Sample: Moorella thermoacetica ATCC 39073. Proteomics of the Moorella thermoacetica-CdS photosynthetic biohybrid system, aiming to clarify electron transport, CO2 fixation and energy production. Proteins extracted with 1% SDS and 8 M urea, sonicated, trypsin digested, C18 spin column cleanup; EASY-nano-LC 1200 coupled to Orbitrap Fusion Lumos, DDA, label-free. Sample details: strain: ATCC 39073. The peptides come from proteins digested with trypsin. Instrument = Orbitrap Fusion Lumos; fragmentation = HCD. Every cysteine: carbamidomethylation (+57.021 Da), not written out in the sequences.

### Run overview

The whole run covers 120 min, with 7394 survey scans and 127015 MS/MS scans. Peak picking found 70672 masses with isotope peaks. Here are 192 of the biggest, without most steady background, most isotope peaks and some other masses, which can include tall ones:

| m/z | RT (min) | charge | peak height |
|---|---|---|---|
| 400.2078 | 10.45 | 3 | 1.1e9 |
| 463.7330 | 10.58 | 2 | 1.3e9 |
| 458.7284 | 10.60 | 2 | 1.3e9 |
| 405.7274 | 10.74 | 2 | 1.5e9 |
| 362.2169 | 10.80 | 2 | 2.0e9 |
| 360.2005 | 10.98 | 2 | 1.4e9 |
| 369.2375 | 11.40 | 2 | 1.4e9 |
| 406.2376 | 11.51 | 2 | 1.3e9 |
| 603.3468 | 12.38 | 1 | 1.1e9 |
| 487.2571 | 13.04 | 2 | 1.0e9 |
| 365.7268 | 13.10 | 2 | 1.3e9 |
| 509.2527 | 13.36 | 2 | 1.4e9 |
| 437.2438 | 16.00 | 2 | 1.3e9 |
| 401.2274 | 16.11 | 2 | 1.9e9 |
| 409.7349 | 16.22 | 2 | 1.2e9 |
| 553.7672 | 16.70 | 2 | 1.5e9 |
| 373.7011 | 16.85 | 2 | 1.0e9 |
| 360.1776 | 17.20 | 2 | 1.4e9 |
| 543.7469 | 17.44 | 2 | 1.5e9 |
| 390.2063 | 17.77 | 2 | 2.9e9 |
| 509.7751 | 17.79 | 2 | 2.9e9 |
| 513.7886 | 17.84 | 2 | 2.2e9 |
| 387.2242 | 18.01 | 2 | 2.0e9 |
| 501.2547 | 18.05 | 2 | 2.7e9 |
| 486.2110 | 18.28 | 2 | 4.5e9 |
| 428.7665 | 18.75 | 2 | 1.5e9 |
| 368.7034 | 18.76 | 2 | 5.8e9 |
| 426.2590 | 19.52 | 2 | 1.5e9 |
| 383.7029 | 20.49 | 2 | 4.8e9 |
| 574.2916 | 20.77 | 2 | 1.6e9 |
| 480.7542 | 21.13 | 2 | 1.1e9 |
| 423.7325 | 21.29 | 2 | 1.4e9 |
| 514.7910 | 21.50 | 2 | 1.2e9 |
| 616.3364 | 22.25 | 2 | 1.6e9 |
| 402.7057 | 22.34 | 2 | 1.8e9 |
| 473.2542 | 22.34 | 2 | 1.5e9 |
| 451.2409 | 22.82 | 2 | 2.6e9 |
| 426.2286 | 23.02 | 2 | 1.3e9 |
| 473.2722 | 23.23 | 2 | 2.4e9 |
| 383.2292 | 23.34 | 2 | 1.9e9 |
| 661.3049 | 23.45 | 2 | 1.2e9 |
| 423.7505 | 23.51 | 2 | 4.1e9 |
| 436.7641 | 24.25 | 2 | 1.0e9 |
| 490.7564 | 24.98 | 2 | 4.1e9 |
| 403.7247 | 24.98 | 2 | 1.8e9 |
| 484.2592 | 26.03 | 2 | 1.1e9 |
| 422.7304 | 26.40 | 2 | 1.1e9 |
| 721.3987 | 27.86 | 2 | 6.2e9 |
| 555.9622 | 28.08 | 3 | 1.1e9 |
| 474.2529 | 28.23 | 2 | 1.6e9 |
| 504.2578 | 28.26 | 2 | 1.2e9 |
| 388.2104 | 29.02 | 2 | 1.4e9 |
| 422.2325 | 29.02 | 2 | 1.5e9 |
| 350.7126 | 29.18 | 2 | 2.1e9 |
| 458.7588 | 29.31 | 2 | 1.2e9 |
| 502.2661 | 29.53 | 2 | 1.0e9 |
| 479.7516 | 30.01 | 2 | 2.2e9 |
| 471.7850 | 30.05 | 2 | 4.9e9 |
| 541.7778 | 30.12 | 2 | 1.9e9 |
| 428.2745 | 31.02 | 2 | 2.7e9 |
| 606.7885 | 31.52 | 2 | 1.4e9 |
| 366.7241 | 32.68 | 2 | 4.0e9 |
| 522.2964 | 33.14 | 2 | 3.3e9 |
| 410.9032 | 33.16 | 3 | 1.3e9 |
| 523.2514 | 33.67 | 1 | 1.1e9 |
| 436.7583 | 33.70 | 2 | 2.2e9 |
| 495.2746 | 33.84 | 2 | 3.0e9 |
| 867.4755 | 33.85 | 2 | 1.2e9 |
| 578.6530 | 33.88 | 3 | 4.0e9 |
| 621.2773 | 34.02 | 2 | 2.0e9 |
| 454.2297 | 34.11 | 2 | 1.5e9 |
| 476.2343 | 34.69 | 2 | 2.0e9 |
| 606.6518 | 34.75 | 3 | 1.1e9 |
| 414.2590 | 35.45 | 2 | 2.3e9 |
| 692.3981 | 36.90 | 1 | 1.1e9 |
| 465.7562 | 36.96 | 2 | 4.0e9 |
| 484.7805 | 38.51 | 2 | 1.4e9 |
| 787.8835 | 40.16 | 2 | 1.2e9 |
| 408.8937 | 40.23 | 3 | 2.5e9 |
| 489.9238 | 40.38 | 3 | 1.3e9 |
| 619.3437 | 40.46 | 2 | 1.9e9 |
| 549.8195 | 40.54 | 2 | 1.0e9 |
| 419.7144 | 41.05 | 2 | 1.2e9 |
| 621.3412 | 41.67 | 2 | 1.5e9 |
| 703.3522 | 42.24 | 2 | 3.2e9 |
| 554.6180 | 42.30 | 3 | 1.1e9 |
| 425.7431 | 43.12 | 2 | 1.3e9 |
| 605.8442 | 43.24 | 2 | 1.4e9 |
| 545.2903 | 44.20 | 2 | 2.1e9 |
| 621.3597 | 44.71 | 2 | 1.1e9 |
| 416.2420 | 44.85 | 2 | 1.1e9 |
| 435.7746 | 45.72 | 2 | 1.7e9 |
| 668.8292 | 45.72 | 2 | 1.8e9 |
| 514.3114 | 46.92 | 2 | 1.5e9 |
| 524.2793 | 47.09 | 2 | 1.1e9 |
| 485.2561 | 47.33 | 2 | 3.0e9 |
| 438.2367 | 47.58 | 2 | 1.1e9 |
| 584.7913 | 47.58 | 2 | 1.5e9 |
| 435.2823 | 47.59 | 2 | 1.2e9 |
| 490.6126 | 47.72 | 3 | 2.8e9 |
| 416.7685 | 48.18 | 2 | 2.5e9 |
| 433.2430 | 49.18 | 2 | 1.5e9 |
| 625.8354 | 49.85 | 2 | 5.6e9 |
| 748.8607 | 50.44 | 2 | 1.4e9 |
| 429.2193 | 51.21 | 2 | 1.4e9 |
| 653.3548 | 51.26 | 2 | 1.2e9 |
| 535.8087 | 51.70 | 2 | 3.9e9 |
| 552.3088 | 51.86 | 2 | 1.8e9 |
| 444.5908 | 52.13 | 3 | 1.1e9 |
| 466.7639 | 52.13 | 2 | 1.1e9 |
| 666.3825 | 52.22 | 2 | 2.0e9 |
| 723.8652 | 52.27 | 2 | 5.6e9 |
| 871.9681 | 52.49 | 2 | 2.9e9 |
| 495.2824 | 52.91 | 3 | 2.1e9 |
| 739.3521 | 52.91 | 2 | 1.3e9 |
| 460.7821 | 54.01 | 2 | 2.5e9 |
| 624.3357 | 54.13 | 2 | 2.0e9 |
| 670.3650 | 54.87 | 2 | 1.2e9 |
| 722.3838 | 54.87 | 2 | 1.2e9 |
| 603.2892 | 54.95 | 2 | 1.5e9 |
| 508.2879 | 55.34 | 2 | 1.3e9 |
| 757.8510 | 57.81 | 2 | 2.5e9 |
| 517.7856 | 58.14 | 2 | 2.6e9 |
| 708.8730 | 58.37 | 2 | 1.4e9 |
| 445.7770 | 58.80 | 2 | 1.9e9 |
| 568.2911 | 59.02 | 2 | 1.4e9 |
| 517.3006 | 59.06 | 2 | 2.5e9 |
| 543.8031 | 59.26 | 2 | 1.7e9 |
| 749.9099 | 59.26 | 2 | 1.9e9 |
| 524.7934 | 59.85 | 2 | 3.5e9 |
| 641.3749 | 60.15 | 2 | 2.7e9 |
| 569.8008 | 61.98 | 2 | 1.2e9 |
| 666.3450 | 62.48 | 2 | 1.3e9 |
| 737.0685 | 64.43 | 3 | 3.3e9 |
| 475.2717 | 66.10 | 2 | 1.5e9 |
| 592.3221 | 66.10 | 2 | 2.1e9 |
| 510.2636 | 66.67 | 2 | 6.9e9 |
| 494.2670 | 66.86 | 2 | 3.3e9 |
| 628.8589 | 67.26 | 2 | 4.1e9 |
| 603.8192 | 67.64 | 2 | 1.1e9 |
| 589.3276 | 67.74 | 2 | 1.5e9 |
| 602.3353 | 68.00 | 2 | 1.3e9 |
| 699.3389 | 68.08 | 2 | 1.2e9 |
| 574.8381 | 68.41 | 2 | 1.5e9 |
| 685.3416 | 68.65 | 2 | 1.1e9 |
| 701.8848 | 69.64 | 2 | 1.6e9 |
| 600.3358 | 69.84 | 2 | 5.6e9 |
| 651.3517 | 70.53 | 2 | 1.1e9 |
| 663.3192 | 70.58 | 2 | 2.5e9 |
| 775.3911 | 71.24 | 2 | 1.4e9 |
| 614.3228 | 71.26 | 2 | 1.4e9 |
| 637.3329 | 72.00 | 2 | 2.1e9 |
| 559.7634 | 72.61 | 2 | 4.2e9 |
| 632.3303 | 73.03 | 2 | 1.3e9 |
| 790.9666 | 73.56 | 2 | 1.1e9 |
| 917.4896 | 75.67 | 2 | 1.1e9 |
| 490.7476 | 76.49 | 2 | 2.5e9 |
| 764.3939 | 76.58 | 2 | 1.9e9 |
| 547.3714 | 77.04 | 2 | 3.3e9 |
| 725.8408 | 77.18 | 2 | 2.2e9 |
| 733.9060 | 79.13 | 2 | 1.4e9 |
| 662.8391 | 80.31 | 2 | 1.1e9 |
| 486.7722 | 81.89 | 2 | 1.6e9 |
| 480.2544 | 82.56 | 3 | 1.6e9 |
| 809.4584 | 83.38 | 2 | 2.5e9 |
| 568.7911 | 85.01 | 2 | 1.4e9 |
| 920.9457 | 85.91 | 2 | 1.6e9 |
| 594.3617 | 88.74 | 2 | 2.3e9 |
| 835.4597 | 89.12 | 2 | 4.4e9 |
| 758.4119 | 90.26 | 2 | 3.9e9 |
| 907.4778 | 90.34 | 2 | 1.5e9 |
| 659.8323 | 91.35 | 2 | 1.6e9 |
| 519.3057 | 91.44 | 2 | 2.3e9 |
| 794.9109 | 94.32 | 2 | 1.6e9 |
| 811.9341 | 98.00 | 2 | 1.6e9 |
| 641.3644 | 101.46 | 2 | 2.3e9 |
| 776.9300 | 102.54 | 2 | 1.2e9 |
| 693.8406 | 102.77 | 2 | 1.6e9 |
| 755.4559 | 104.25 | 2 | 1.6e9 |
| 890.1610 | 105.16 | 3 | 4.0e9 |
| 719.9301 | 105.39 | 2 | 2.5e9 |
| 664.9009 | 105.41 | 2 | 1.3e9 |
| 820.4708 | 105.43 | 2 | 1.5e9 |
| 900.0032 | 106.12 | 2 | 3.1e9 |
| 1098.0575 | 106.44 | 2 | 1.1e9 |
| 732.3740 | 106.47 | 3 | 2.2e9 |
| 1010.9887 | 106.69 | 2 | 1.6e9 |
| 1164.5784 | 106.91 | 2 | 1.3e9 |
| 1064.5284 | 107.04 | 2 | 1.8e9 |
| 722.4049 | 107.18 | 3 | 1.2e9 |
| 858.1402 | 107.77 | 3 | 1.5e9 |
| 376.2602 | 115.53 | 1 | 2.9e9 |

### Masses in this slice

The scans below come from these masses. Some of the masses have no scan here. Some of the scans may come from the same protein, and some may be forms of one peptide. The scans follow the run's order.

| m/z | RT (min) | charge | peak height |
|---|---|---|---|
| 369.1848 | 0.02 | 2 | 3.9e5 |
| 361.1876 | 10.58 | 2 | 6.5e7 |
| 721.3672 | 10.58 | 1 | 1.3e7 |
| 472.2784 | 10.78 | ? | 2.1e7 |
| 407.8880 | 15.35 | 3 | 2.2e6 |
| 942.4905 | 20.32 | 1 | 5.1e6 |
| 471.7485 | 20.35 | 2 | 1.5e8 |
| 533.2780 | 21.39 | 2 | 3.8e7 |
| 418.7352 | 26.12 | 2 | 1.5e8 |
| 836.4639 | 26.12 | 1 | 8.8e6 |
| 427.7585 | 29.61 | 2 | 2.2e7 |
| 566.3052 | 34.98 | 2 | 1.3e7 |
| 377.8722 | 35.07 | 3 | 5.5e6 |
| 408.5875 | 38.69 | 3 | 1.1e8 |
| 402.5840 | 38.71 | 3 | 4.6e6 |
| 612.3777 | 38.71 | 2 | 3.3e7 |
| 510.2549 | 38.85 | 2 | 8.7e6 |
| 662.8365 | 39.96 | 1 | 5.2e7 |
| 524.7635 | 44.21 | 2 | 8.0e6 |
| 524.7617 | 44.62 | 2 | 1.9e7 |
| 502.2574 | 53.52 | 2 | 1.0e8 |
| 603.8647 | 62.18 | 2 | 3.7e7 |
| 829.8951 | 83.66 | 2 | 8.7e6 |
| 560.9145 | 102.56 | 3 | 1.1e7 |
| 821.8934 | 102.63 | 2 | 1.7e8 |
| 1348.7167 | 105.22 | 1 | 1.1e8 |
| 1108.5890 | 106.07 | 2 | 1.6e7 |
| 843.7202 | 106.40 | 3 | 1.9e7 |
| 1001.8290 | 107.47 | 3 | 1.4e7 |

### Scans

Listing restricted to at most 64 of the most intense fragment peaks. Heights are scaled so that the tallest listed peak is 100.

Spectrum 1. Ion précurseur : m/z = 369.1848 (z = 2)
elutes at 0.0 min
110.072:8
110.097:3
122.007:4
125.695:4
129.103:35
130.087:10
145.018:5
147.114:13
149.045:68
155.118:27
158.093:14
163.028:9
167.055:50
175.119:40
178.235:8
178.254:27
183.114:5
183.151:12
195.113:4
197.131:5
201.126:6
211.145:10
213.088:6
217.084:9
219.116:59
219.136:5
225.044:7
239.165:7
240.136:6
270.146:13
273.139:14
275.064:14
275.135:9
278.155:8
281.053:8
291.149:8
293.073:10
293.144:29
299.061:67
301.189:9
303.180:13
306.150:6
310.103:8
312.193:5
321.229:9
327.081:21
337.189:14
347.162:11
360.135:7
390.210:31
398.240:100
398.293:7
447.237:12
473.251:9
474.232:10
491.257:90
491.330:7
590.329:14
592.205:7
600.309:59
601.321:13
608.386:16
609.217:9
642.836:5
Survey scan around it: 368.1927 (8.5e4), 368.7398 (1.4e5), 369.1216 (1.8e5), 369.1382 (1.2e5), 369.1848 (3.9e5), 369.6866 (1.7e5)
First choice: M(ox)VTSGAR
Reliability: 99%
Matched peaks: y1-17 (158.093), y1 (175.119), b2-64 (183.114), a2 (219.116), y3 (303.180), y4 (390.210), y5-18 (473.251), y5-17 (474.232), y5 (491.257), y6 (590.329)

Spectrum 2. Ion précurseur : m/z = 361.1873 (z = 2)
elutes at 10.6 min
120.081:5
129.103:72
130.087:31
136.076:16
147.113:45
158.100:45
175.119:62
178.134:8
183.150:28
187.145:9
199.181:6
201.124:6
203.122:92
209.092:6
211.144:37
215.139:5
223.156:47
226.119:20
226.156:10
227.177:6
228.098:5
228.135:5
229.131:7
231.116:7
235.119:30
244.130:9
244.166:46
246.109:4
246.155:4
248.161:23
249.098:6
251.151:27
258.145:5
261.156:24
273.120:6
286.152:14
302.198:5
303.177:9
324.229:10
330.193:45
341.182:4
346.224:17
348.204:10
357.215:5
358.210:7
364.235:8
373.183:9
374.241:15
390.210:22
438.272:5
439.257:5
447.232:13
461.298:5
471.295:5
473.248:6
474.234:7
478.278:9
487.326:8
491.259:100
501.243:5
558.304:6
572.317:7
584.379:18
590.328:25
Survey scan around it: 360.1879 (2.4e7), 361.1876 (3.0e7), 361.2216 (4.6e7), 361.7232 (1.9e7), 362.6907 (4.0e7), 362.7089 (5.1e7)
Against scan 1, the neutral mass is about 16.00 Da lighter. Shared peaks include scan 1's y1, y3, y4, y5 and y6.
First choice: MVTSGAR
Reliability: 99%
Matched peaks: y1 (175.119), a2 (203.122), internal TSG-18 (228.098), y2-17 (229.131), b2 (231.116), internal TSG (246.109), y2 (246.155), y3-17 (286.152), y3 (303.177), y4-17 (373.183), y4 (390.210), y5-18 (473.248), y5-17 (474.234), y5 (491.259), y6-18 (572.317), y6 (590.328)

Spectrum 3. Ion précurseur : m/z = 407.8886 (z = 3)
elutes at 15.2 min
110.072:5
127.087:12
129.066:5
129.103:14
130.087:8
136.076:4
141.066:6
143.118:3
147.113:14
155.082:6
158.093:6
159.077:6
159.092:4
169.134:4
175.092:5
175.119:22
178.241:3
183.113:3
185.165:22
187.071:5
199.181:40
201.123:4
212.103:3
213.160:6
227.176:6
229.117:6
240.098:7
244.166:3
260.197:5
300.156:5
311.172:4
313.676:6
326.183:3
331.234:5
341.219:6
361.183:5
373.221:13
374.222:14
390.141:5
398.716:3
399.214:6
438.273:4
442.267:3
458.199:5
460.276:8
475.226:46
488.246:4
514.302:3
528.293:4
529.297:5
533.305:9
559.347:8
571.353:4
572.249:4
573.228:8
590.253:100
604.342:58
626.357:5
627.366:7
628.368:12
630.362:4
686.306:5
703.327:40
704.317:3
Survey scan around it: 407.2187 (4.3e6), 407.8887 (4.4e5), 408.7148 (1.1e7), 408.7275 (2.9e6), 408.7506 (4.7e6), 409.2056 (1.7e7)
First choice: RQNWQAPPPK
Reliability: 90%
Matched peaks: y1-18 (129.103), y1-17 (130.087), y1 (147.113), W immonium (159.092), y2 (244.166), y3 (341.219), b3 (399.214), y4 (438.273)

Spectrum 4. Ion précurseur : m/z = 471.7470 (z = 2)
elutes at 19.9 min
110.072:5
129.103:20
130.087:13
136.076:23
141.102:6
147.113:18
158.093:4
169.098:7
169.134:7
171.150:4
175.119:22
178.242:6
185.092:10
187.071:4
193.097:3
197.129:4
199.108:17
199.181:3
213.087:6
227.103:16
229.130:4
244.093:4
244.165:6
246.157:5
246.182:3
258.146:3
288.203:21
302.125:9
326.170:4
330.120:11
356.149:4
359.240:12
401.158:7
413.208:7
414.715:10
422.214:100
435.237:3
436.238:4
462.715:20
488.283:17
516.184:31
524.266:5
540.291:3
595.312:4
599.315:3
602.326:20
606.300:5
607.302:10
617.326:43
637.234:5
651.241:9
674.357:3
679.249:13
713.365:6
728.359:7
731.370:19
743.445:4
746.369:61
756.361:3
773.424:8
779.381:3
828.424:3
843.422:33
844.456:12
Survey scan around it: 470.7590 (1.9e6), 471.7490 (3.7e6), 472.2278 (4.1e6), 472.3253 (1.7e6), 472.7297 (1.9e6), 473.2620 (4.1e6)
First choice: VPEEEIAR
Reliability: 99%
Matched peaks: y1-17 (158.093), a2 (169.134), y1 (175.119), b2 (197.129), internal PE-28 (199.108), internal PE (227.103), y2-17 (229.130), y2 (246.157), b3 (326.170), y3 (359.240), y7-18(2+) (413.208), y7(2+) (422.214), y4 (488.283), y5-18 (599.315), y5 (617.326), y6-18 (728.359), y6 (746.369), y7 (843.422)

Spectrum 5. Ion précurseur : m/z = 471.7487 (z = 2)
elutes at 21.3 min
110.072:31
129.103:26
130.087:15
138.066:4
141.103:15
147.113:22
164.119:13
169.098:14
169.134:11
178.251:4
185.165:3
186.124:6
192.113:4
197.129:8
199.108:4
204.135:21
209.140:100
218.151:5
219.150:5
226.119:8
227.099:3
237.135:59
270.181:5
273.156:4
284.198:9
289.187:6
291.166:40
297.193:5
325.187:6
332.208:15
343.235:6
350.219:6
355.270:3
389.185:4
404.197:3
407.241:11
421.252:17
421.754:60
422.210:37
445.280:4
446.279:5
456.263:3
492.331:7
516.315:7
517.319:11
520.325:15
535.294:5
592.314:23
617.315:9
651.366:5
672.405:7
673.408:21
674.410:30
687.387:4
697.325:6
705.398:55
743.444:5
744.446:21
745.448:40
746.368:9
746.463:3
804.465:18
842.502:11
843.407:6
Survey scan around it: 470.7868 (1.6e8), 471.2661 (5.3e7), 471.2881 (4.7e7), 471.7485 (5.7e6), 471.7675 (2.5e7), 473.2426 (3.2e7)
The same precursor as scan 4. The peaks in common include scan 4's b2, y5, y6, y7 and y7(2+).
First choice: VPEEEIAR
Reliability: 90%
Matched peaks: a2 (169.134), b2 (197.129), y7(2+) (422.210), y5 (617.315), b6 (697.325), y6 (746.368), y7 (843.407)

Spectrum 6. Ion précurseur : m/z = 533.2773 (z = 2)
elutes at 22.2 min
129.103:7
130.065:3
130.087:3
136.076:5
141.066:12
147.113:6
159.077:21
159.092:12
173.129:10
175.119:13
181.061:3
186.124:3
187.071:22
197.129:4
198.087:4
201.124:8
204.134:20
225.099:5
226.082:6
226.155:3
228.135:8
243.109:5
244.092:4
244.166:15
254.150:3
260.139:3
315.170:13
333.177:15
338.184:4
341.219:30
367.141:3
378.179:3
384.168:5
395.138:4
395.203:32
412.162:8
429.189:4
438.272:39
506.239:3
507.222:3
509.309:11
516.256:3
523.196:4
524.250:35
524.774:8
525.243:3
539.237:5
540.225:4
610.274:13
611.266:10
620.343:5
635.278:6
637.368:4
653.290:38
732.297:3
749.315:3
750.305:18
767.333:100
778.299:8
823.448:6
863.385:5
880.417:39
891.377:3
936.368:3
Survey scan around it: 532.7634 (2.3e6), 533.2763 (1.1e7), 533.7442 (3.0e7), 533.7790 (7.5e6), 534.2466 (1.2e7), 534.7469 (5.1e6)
Compared with scan 3, this peptide measures about 156.10 Da lighter. Shared peaks include scan 3's y1, y2, y3 and y4. Shifted by that mass: that scan's b3 to 243.109 (b2 here).
First choice: QNWQAPPPK
Reliability: 99%
Matched peaks: y1-18 (129.103), y1-17 (130.087), y1 (147.113), W immonium (159.092), b2-18 (225.099), b2-17 (226.082), y2-18 (226.155), b2 (243.109), y2 (244.166), y3 (341.219), b3-17 (412.162), b3 (429.189), y4 (438.272), y5 (509.309), b4-18 (539.237), b4-17 (540.225), b5-18 (610.274), y6-17 (620.343), y6 (637.368), y7 (823.448)
Probable second peptide in the scan: GEINEEGYR [z=2] - y1 (175.119), b2 (187.071), y2 (338.184), y3 (395.203), y4 (524.250), y5 (653.290), y6 (767.333), y7 (880.417)

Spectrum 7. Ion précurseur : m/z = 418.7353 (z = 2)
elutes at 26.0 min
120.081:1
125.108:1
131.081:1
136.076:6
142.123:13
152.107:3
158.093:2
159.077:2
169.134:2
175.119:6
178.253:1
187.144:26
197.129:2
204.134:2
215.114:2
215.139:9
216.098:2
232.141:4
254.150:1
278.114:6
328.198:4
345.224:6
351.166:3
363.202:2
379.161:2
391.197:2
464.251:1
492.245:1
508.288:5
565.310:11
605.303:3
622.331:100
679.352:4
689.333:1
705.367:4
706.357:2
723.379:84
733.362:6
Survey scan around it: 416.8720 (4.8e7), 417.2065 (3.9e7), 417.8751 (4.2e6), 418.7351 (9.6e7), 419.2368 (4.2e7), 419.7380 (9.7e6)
First choice: ITGGYLGR
Reliability: 99%
Matched peaks: internal TG-28 (131.081), Y immonium (136.076), y1-17 (158.093), internal TG (159.077), y1 (175.119), a2 (187.144), b2-18 (197.129), y2-17 (215.114), b2 (215.139), internal TGG (216.098), y2 (232.141), b3-18 (254.150), internal GGY (278.114), y3-17 (328.198), y3 (345.224), internal TGGY (379.161), internal GGYL (391.197), a5 (464.251), b5 (492.245), y4 (508.288), y5 (565.310), y6-17 (605.303), y6 (622.331), y7-18 (705.367), y7-17 (706.357), y7 (723.379)

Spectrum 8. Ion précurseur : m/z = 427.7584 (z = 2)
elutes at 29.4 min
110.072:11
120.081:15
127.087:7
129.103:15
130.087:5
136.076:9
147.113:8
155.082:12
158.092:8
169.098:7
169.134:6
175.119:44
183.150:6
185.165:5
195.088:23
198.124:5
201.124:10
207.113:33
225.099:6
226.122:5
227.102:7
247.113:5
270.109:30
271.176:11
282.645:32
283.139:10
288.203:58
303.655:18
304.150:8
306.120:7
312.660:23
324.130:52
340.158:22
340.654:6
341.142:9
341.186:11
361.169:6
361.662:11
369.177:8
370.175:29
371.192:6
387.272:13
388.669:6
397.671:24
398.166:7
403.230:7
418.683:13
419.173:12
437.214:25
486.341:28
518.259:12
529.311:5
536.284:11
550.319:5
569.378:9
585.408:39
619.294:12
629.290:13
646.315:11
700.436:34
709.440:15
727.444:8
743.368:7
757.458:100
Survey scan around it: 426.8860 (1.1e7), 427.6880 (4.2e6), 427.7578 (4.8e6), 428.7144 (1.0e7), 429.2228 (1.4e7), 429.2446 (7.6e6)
First choice: PGDVVVIR
Reliability: 99%
Matched peaks: a2 (127.087), b2 (155.082), y1-17 (158.092), y1 (175.119), b3 (270.109), y2-17 (271.176), y2 (288.203), b4 (369.177), internal GDVV (371.192), y3 (387.272), y4 (486.341), y5 (585.408), y6 (700.436), y7 (757.458)

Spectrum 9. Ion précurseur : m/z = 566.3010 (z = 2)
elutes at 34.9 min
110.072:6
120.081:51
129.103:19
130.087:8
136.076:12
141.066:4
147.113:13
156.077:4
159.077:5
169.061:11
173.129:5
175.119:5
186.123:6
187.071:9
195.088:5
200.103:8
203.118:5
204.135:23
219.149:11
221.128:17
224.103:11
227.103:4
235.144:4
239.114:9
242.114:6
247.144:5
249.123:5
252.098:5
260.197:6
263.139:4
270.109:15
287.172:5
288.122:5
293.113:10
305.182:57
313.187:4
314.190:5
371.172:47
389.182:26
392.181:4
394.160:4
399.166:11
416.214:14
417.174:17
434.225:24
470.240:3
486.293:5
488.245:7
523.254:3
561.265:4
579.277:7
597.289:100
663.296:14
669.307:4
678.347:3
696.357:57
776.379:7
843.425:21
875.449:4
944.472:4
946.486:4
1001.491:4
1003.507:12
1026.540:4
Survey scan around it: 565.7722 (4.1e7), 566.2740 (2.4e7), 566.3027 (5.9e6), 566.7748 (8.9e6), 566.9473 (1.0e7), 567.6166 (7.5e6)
First choice: KGAVLPEMMR
Reliability: 90%
Matched peaks: y1 (175.119), b2 (186.123), b9-18(2+) (470.240), y5 (663.296), y6 (776.379), y7 (875.449), y8 (946.486), y9 (1003.507)
Probable second peptide in the scan: EGTFVYETGK [z=2] - y1 (147.113), b2 (187.071), y2 (204.135), y3 (305.182), y4 (434.225), y5 (597.289), y6 (696.357), y7 (843.425), y8 (944.472), y9 (1001.491)

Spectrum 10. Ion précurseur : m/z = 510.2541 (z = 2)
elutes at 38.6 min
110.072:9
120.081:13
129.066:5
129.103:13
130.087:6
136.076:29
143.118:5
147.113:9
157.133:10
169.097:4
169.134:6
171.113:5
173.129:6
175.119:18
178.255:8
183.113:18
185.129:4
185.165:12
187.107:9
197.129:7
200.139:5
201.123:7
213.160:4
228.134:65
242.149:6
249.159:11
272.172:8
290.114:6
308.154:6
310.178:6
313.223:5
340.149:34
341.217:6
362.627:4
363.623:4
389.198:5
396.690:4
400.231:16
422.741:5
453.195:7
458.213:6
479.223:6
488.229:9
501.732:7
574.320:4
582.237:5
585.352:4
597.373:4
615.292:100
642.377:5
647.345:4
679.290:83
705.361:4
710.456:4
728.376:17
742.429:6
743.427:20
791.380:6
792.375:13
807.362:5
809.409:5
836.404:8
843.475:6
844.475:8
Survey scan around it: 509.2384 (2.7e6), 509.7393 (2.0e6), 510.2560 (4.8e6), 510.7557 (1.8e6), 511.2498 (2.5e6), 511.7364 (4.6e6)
First choice: GAVLPEMM(ox)R
Reliability: 55%
Other possibilities: GAVLPEM(ox)MR [45%]
Localization is not certain.
Matched peaks (top candidate): b2 (129.066), y1 (175.119), a3 (200.139), b3 (228.134), a4 (313.223), y5(2+) (340.149), b4 (341.217), y3-64 (389.198), y6(2+) (396.690), y3 (453.195), y4 (582.237), y5-64 (615.292), y5 (679.290), y6-64 (728.376), y6 (792.375)

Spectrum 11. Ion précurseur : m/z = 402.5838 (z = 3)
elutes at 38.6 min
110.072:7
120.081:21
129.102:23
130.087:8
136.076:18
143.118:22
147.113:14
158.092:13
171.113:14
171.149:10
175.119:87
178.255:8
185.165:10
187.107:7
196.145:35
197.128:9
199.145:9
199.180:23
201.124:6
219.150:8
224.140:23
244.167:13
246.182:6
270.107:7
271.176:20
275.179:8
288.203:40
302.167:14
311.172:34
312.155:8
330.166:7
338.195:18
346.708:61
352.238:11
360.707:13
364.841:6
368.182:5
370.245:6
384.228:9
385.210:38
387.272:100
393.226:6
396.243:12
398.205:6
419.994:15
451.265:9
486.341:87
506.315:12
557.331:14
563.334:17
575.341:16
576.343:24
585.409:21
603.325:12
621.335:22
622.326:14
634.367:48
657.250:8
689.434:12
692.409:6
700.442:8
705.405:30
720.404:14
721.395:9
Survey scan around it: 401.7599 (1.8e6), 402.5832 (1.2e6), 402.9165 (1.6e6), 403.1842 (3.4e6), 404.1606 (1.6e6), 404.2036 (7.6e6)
First choice: not identified

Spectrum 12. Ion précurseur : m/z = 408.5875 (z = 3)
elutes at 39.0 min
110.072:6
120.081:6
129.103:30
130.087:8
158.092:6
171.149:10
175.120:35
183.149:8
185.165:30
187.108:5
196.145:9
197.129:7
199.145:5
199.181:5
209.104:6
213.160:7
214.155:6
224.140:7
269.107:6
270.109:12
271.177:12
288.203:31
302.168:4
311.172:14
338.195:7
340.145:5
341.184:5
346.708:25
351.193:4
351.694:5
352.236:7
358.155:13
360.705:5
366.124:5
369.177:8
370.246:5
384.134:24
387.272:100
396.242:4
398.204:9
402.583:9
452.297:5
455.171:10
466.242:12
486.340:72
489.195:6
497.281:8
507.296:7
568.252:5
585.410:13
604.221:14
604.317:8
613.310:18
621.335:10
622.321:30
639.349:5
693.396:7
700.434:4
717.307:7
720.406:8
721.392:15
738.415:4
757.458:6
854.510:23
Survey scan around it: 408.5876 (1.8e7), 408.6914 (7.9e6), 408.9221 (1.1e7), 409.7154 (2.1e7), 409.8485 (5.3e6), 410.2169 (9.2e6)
Relative to scan 8, this peptide measures about 369.24 Da heavier. Shared peaks include that scan's y1, y2, y3, y4, y5, y6 and y7. Shifted by that mass: scan 8's b3 to 639.349 (b6 here), b4 to 738.415 (b7 here).
First choice: QIKPGDVVVIR
Reliability: 99%
Matched peaks: y1-17 (158.092), internal VV-28 (171.149), y1 (175.120), internal VI-28 (185.165), internal VV (199.145), internal VI (213.160), a2 (214.155), b2-18 (224.140), internal PGD (270.109), y2-17 (271.177), y2 (288.203), b6-18(2+) (311.172), b3-18 (352.236), b7-18(2+) (360.705), internal PGDV (369.177), b3 (370.246), y3 (387.272), internal KPGD (398.204), parent-18(3+) (402.583), y4 (486.340), b5-17 (507.296), y5 (585.410), b6-18 (621.335), b6-17 (622.321), b6 (639.349), y6 (700.434), b7-18 (720.406), b7-17 (721.392), b7 (738.415), y7 (757.458), y8 (854.510)

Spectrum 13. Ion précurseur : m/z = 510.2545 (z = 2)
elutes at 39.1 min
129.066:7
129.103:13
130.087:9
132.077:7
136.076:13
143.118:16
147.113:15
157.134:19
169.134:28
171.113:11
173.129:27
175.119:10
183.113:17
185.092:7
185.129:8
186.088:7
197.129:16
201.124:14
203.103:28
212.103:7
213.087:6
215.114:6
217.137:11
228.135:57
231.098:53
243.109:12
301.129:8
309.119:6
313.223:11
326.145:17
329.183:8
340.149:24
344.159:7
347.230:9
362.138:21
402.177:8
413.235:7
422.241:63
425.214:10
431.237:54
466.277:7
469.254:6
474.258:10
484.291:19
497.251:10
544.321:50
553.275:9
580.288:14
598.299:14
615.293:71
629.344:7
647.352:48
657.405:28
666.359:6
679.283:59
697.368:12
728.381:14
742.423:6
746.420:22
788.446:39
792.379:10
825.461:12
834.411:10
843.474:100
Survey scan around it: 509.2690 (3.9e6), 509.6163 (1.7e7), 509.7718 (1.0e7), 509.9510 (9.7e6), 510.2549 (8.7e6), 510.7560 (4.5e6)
First choice: GAVLPEM(ox)MR
Reliability: 50%
Other possibilities: GAVLPEMM(ox)R [40%]
Localization is not certain.
Matched peaks (top candidate): b2 (129.066), y1 (175.119), b3 (228.135), y5(2+) (340.149), y5-64 (615.293), y6-64 (728.381), y6 (792.379)
Probable second peptide in the scan: GGQTVAGIPVYHTVK [z=3] - y1 (147.113), b3 (243.109), b4 (344.159), y3 (347.230), y4 (484.291), y5 (647.352), y6 (746.420), y7 (843.474)

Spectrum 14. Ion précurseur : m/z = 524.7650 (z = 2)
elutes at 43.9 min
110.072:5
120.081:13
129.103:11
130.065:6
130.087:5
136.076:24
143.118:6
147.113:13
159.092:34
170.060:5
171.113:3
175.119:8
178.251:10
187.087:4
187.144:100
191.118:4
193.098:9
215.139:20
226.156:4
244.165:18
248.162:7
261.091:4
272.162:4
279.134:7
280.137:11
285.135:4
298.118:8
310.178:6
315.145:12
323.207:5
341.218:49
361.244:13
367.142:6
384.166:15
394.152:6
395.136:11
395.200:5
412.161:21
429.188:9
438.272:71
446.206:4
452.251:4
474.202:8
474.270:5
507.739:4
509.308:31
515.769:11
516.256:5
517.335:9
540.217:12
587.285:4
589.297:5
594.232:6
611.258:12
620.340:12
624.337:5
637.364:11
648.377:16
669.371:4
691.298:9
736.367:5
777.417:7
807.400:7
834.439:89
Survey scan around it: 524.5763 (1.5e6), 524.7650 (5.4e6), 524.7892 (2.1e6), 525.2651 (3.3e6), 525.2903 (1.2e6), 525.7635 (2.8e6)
Relative to scan 6, this peptide measures about 17.02 Da lighter. Shared peaks include that scan's y1, y2, y3, y4, y5 and y6. Shifted by that mass: that scan's b3 to 412.161.
First choice: (pyro)-QNWQAPPPK
Reliability: 99%
Matched peaks: y1-18 (129.103), y1-17 (130.087), y1 (147.113), W immonium (159.092), y2-18 (226.156), y2 (244.165), internal WQ (315.145), y3-18 (323.207), y3 (341.218), a3 (384.166), b3-18 (394.152), b3-17 (395.136), b3 (412.161), internal NWQ (429.188), y4 (438.272), y5 (509.308), parent-17(2+) (516.256), b4 (540.217), b5-17 (594.232), b5 (611.258), y6-17 (620.340), y6 (637.364)
Probable second peptide in the scan: TLGEMGVITK [z=2] - b2 (215.139), y2 (248.162), b3 (272.162), y3 (361.244), y5 (517.335), y6 (648.377), y7 (777.417), y8 (834.439)

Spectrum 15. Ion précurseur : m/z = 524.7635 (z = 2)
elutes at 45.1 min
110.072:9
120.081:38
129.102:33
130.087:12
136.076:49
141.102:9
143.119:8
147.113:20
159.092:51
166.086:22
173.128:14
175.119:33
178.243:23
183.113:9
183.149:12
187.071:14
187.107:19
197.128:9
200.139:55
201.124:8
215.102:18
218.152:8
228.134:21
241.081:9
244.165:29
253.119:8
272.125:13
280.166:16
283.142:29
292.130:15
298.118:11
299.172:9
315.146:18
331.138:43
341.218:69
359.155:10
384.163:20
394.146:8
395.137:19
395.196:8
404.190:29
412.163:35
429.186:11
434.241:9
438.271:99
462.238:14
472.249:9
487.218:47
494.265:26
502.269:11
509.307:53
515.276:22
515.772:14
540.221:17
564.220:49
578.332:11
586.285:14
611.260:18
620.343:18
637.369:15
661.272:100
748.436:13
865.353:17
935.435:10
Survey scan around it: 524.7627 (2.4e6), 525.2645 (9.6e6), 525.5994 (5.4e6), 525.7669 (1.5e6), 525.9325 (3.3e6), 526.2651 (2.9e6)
The same precursor as scan 14. The peaks in common include that scan's b4, b5, y1, y2, y3, y4, y5 and y6.
First choice: (pyro)-QNWQAPPPK
Reliability: 99%
Matched peaks: y1-18 (129.102), y1-17 (130.087), y1 (147.113), W immonium (159.092), y2 (244.165), y3 (341.218), a3 (384.163), b3-18 (394.146), b3-17 (395.137), b3 (412.163), internal NWQ (429.186), y4 (438.271), y5 (509.307), b4 (540.221), b5 (611.260), y6-17 (620.343), y6 (637.369)
Probable second peptide in the scan: AGVAYVPGQEG [z=2] - b3 (228.134), b4 (299.172), b5 (462.238), y5 (487.218), y6 (586.285)

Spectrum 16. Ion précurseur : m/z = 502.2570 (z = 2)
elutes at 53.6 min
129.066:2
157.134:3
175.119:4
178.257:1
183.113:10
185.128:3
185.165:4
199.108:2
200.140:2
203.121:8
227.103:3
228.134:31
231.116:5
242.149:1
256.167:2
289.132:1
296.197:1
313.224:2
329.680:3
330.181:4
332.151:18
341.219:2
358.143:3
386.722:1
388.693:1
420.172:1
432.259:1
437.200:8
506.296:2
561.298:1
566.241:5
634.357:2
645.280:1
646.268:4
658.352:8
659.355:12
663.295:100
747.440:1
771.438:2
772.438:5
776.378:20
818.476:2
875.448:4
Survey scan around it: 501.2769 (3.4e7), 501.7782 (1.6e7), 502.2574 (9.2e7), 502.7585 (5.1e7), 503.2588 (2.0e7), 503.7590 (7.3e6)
Compared with scan 9, the neutral mass is about 128.09 Da lighter. Shared peaks include scan 9's y1, y5, y6 and y7.
First choice: GAVLPEMMR
Reliability: 99%
Matched peaks: b2 (129.066), y1 (175.119), internal PE-28 (199.108), a3 (200.140), internal PE (227.103), b3 (228.134), y2-17 (289.132), a4 (313.224), y5(2+) (332.151), b4 (341.219), internal PEM (358.143), y6(2+) (388.693), y3-17 (420.172), y3 (437.200), y4 (566.241), y5-18 (645.280), y5-17 (646.268), y5 (663.295), y6 (776.378), y7 (875.448)
Probable second peptide in the scan: ALALGAPYVK [z=2] - b2 (185.128), b3 (256.167), y4 (506.296), y6 (634.357), y7 (747.440), y8 (818.476)

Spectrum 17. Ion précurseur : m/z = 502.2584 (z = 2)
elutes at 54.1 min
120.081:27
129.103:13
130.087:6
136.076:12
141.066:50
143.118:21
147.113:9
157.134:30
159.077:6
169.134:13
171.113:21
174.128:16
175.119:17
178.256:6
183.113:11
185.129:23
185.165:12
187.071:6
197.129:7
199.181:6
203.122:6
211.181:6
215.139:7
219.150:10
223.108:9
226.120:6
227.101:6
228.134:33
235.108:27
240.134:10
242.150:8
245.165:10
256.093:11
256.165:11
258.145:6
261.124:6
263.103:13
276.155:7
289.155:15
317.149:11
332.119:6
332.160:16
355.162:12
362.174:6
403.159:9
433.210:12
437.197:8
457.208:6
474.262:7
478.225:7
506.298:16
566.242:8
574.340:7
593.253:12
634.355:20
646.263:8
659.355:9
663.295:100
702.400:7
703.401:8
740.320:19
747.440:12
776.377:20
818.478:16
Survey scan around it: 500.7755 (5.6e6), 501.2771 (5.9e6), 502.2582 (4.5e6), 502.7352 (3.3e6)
Same precursor as scan 16 and at about the same time. Shared peaks include scan 16's b3, y1, y3, y4, y5 and y6.
First choice: GAVLPEMMR
Reliability: 99%
Matched peaks: y1 (175.119), b3 (228.134), y3 (437.197), y4 (566.242), y5-17 (646.263), y5 (663.295), y6 (776.377)
Probable second peptide in the scan: ALALGAPYVK [z=2] - y1 (147.113), b2 (185.129), b3 (256.165), y4 (506.298), y6 (634.355), y7 (747.440), y8 (818.478)

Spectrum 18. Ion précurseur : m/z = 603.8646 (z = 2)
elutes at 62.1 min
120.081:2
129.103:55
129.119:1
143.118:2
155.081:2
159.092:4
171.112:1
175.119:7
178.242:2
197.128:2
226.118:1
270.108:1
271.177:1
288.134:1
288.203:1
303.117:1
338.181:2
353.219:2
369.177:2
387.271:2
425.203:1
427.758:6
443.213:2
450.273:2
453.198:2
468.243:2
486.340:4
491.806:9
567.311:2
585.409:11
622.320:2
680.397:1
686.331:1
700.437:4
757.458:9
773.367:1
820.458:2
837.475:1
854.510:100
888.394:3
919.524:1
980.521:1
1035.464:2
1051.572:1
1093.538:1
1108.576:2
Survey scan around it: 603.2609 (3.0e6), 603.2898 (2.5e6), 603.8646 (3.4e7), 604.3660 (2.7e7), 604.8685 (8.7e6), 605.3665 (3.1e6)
Against scan 12, this peptide measures about 17.03 Da lighter. Recurring here: scan 12's y1, y2, y3, y4, y5, y6, y7 and y8. Shifted by that mass: that scan's b3 to 353.219, b6 to 622.320.
First choice: (pyro)-QIKPGDVVVIR
Reliability: 99%
Matched peaks: internal PG (155.081), y1 (175.119), a2 (197.128), internal PGD (270.108), y2-17 (271.177), y2 (288.203), b3 (353.219), internal PGDV (369.177), y3 (387.271), y8(2+) (427.758), b4 (450.273), internal PGDVV (468.243), y4 (486.340), y9(2+) (491.806), internal PGDVVV (567.311), y5 (585.409), b6 (622.320), y6 (700.437), y7 (757.458), b8 (820.458), y8 (854.510), b9 (919.524)

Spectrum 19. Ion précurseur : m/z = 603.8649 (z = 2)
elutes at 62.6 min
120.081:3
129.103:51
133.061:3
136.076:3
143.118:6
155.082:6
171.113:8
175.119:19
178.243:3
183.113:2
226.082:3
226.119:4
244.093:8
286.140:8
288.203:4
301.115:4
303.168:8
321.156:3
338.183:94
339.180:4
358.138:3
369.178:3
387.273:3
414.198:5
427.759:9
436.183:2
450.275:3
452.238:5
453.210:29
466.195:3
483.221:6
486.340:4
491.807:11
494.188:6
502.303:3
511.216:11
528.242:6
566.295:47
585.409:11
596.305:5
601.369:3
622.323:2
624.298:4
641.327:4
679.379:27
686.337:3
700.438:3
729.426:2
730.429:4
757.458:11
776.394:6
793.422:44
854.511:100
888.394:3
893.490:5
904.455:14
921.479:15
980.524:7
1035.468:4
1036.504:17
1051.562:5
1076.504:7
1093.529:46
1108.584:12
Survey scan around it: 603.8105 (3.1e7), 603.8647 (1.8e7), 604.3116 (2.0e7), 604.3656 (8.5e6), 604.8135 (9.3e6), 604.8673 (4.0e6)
Same precursor as scan 18 and at about the same time. Recurring here: scan 18's y3, y4, y5, y6, y7, y8, y8(2+) and y9(2+).
First choice: (pyro)-QIKPGDVVVIR
Reliability: 99%
Matched peaks: y1 (175.119), y2 (288.203), internal PGDV (369.178), y3 (387.273), y8(2+) (427.759), b4 (450.275), y4 (486.340), y9(2+) (491.807), y5 (585.409), b6 (622.323), y6 (700.438), y7 (757.458), y8 (854.511)
Probable second peptide in the scan: LGDQNLLDYR [z=2] - b2 (171.113), b3 (286.140), y2 (338.183), b4 (414.198), y3 (453.210), b5 (528.242), y4 (566.295), b6 (641.327), y5 (679.379), y6 (793.422), y7 (921.479), y8 (1036.504), y9 (1093.529)

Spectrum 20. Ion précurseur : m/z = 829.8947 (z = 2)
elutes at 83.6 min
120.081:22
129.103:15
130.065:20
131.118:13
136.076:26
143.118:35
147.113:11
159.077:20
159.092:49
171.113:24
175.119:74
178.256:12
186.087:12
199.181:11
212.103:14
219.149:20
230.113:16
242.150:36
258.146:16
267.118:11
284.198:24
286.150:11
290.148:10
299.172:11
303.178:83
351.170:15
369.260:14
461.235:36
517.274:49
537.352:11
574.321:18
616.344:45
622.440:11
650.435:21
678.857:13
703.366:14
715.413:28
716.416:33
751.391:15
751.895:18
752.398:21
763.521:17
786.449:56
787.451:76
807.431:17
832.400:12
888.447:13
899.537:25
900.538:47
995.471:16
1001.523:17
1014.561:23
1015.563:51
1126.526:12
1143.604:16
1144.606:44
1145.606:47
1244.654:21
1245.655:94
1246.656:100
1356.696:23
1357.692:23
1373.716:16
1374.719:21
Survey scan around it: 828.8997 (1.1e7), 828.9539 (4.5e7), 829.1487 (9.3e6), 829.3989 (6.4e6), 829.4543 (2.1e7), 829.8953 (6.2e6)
First choice: VFNSEEEAFAAIM(ox)GK
Reliability: 50%
Matched peaks: F immonium (120.081), y1-18 (129.103), y1 (147.113), a2 (219.149), y3 (351.170)
Probable second peptide in the scan: GLLQTEDIAVVGAVDR [z=2] - b2 (171.113), y1 (175.119), b3 (284.198), y2 (290.148), y5 (517.274), y6 (616.344), y7 (715.413), y8 (786.449), y10 (1014.561), y11 (1143.604), y12 (1244.654)

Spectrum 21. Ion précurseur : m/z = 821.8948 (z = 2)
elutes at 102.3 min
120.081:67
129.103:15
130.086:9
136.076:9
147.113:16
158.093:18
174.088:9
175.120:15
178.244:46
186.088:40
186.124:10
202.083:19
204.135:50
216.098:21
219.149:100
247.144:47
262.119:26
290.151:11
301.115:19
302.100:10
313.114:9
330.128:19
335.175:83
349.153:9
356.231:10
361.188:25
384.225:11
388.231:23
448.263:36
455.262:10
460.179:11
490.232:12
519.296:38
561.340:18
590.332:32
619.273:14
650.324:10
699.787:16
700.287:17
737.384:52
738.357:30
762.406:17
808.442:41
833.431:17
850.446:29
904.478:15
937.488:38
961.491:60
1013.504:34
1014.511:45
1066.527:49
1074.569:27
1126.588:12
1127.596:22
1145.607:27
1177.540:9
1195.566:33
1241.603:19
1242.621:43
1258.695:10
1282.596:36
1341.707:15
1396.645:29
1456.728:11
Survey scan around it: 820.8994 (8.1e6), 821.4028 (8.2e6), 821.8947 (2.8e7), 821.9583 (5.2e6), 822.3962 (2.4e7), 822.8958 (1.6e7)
First choice: VFNSEEEAFAAIMGK
Reliability: 99%
Matched peaks: F immonium (120.081), y1-18 (129.103), y1-17 (130.086), y1 (147.113), internal NS-28 (174.088), y2-18 (186.124), internal NS (202.083), y2 (204.135), a2 (219.149), b2 (247.144), internal FN (262.119), internal AFA (290.151), internal EEA (330.128), y3 (335.175), internal FNS (349.153), b3 (361.188), y4 (448.263), y5 (519.296), y6 (590.332), y8 (808.442), y9 (937.488), y10 (1066.527), y11 (1195.566), y12 (1282.596), y13 (1396.645)
Probable second peptide in the scan: NADVDLYISFDNVR [z=2] - y1 (175.120), b2 (186.088), b3 (301.115), y3 (388.231), y5 (650.324), y7 (850.446), y8 (1013.504), y9 (1126.588)

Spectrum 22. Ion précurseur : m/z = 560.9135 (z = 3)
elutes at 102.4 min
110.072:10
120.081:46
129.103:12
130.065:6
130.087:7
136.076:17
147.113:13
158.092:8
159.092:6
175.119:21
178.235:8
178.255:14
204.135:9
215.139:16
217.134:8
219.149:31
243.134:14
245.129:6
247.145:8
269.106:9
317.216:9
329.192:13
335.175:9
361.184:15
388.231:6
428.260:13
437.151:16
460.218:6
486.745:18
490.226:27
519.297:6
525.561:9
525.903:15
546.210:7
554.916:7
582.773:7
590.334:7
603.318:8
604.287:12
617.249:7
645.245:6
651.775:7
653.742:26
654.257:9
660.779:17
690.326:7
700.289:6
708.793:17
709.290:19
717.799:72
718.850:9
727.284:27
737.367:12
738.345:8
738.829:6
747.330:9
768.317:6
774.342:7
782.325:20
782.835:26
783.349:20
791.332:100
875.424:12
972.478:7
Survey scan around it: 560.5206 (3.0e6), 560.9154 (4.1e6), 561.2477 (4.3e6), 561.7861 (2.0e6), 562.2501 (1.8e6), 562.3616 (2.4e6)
Against scan 21, this peptide measures about 37.94 Da heavier. Recurring here: that scan's b2, b3, y1, y2, y3, y5 and y6.
First choice: VFNSEEEAFAAIMGK with a calcium ion in place of two protons (+37.947 Da); the site is not settled
Reliability: 90%
Matched peaks: F immonium (120.081), y1-18 (129.103), y1-17 (130.087), y1 (147.113), y2 (204.135), a2 (219.149), b2 (247.145), y3 (335.175), b3 (361.184), y5 (519.297), parent-18(3+) (554.916), y6 (590.334), y12-18(2+) (651.775), y12(2+) (660.779), y13-18(2+) (708.793), y13-17(2+) (709.290), y13(2+) (717.799), y14-18(2+) (782.325), y14(2+) (791.332)

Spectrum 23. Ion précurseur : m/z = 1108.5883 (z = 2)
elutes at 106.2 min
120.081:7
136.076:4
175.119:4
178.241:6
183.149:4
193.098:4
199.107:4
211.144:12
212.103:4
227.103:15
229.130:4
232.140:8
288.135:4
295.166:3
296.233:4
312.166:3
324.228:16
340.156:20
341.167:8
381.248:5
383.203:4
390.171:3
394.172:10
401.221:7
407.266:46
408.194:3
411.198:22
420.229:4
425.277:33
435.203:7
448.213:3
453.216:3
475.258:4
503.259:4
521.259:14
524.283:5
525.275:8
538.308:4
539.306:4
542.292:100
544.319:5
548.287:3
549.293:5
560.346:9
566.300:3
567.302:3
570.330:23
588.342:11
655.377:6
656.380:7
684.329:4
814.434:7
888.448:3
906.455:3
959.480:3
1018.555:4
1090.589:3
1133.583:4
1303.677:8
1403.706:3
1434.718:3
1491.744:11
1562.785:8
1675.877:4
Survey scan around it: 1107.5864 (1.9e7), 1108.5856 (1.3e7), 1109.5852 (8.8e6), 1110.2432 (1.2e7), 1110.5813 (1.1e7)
First choice: LSPTAALAGMGLDSSVALITDGR
Reliability: 90%
Matched peaks: y1 (175.119), y2 (232.140), y4 (448.213), y11(2+) (567.302), y6-18 (656.380), y10 (1018.555), y11 (1133.583), y13 (1303.677), y14 (1434.718), y15 (1491.744), y16 (1562.785), y17 (1675.877)

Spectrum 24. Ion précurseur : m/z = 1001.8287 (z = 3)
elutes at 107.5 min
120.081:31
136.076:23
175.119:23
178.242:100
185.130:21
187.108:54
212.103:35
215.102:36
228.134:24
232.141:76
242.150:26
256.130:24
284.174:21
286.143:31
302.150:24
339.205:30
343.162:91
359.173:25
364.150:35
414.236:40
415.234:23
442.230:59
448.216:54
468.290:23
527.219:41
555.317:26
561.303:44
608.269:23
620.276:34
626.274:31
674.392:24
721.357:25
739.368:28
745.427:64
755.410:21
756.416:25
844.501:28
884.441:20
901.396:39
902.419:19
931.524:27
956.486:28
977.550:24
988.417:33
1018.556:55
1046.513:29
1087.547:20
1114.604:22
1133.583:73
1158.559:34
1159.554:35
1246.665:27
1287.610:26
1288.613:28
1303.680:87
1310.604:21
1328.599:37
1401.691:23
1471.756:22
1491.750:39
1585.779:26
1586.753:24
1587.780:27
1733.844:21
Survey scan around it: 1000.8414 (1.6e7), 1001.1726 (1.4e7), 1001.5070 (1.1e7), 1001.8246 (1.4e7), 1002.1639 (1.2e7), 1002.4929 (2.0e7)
Relative to scan 23, the neutral mass is about 787.30 Da heavier. Recurring here: scan 23's y1, y2, y4, y10, y11, y13 and y15.
First choice: GGPGMQEMLSPTAALAGMGLDSSVALITDGR
Reliability: 99%
Matched peaks: y1 (175.119), b3 (212.103), y2 (232.141), internal LAG (242.150), internal SPT (286.143), internal GMGL (359.173), y8-17(2+) (414.236), y4 (448.216), y5 (561.303), y7 (745.427), b9 (901.396), y9 (931.524), b10 (988.417), y10 (1018.556), y11 (1133.583), y12 (1246.665), y13 (1303.680), b14 (1328.599), y15 (1491.750)

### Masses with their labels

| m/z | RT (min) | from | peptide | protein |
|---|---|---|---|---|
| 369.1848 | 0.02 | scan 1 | M(ox)VTSGAR | ilvD |
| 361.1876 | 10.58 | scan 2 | MVTSGAR | ilvD |
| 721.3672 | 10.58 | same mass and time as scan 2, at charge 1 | MVTSGAR | ilvD |
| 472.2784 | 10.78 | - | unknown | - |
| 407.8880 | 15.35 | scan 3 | RQNWQAPPPK | ilvD |
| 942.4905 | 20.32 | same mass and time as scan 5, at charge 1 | VPEEEIAR | ilvD |
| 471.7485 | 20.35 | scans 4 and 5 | VPEEEIAR | ilvD |
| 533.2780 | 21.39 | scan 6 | QNWQAPPPK | ilvD |
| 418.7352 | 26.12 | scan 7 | ITGGYLGR | ilvD |
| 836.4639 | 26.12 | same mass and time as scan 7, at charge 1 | ITGGYLGR | ilvD |
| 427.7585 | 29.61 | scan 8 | PGDVVVIR | ilvD |
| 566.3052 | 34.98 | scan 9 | KGAVLPEMMR | ilvD |
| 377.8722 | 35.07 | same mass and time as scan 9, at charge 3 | KGAVLPEMMR | ilvD |
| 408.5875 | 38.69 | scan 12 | QIKPGDVVVIR | ilvD |
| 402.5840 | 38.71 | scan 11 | unknown | - |
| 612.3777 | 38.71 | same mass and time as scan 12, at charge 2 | QIKPGDVVVIR | ilvD |
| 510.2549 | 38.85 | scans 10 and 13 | GAVLPEMM(ox)R (site uncertain) | ilvD |
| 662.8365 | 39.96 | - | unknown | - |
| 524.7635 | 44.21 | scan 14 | (pyro)-QNWQAPPPK | ilvD |
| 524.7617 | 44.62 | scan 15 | (pyro)-QNWQAPPPK | ilvD |
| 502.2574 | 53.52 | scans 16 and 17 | GAVLPEMMR | ilvD |
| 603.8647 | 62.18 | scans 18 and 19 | (pyro)-QIKPGDVVVIR | ilvD |
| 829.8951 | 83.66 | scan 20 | VFNSEEEAFAAIM(ox)GK (uncertain) | ilvD, if the peptide is right |
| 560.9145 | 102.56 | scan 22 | VFNSEEEAFAAIMGK, carrying a calcium ion in place of two protons (+37.947 Da) at an undetermined site | ilvD |
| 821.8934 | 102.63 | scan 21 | VFNSEEEAFAAIMGK | ilvD |
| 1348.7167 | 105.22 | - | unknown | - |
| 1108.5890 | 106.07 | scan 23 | LSPTAALAGMGLDSSVALITDGR | ilvD |
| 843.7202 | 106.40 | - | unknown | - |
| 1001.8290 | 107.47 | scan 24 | GGPGMQEMLSPTAALAGMGLDSSVALITDGR | ilvD |

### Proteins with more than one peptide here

- Scans 1, 2, 3, 4, 5, 6, 7, 8, 9, 10, 12, 13, 14, 15, 16, 17, 18, 19, 21, 22, 23 and 24: 12 peptides of Dihydroxy-acid dehydratase (ilvD, Q2RG93). These scans cover residues 389-398, 405-430, 436-466, 511-518, 520-537 and 541-547 of its 552 residues. Scan 20 may belong here too.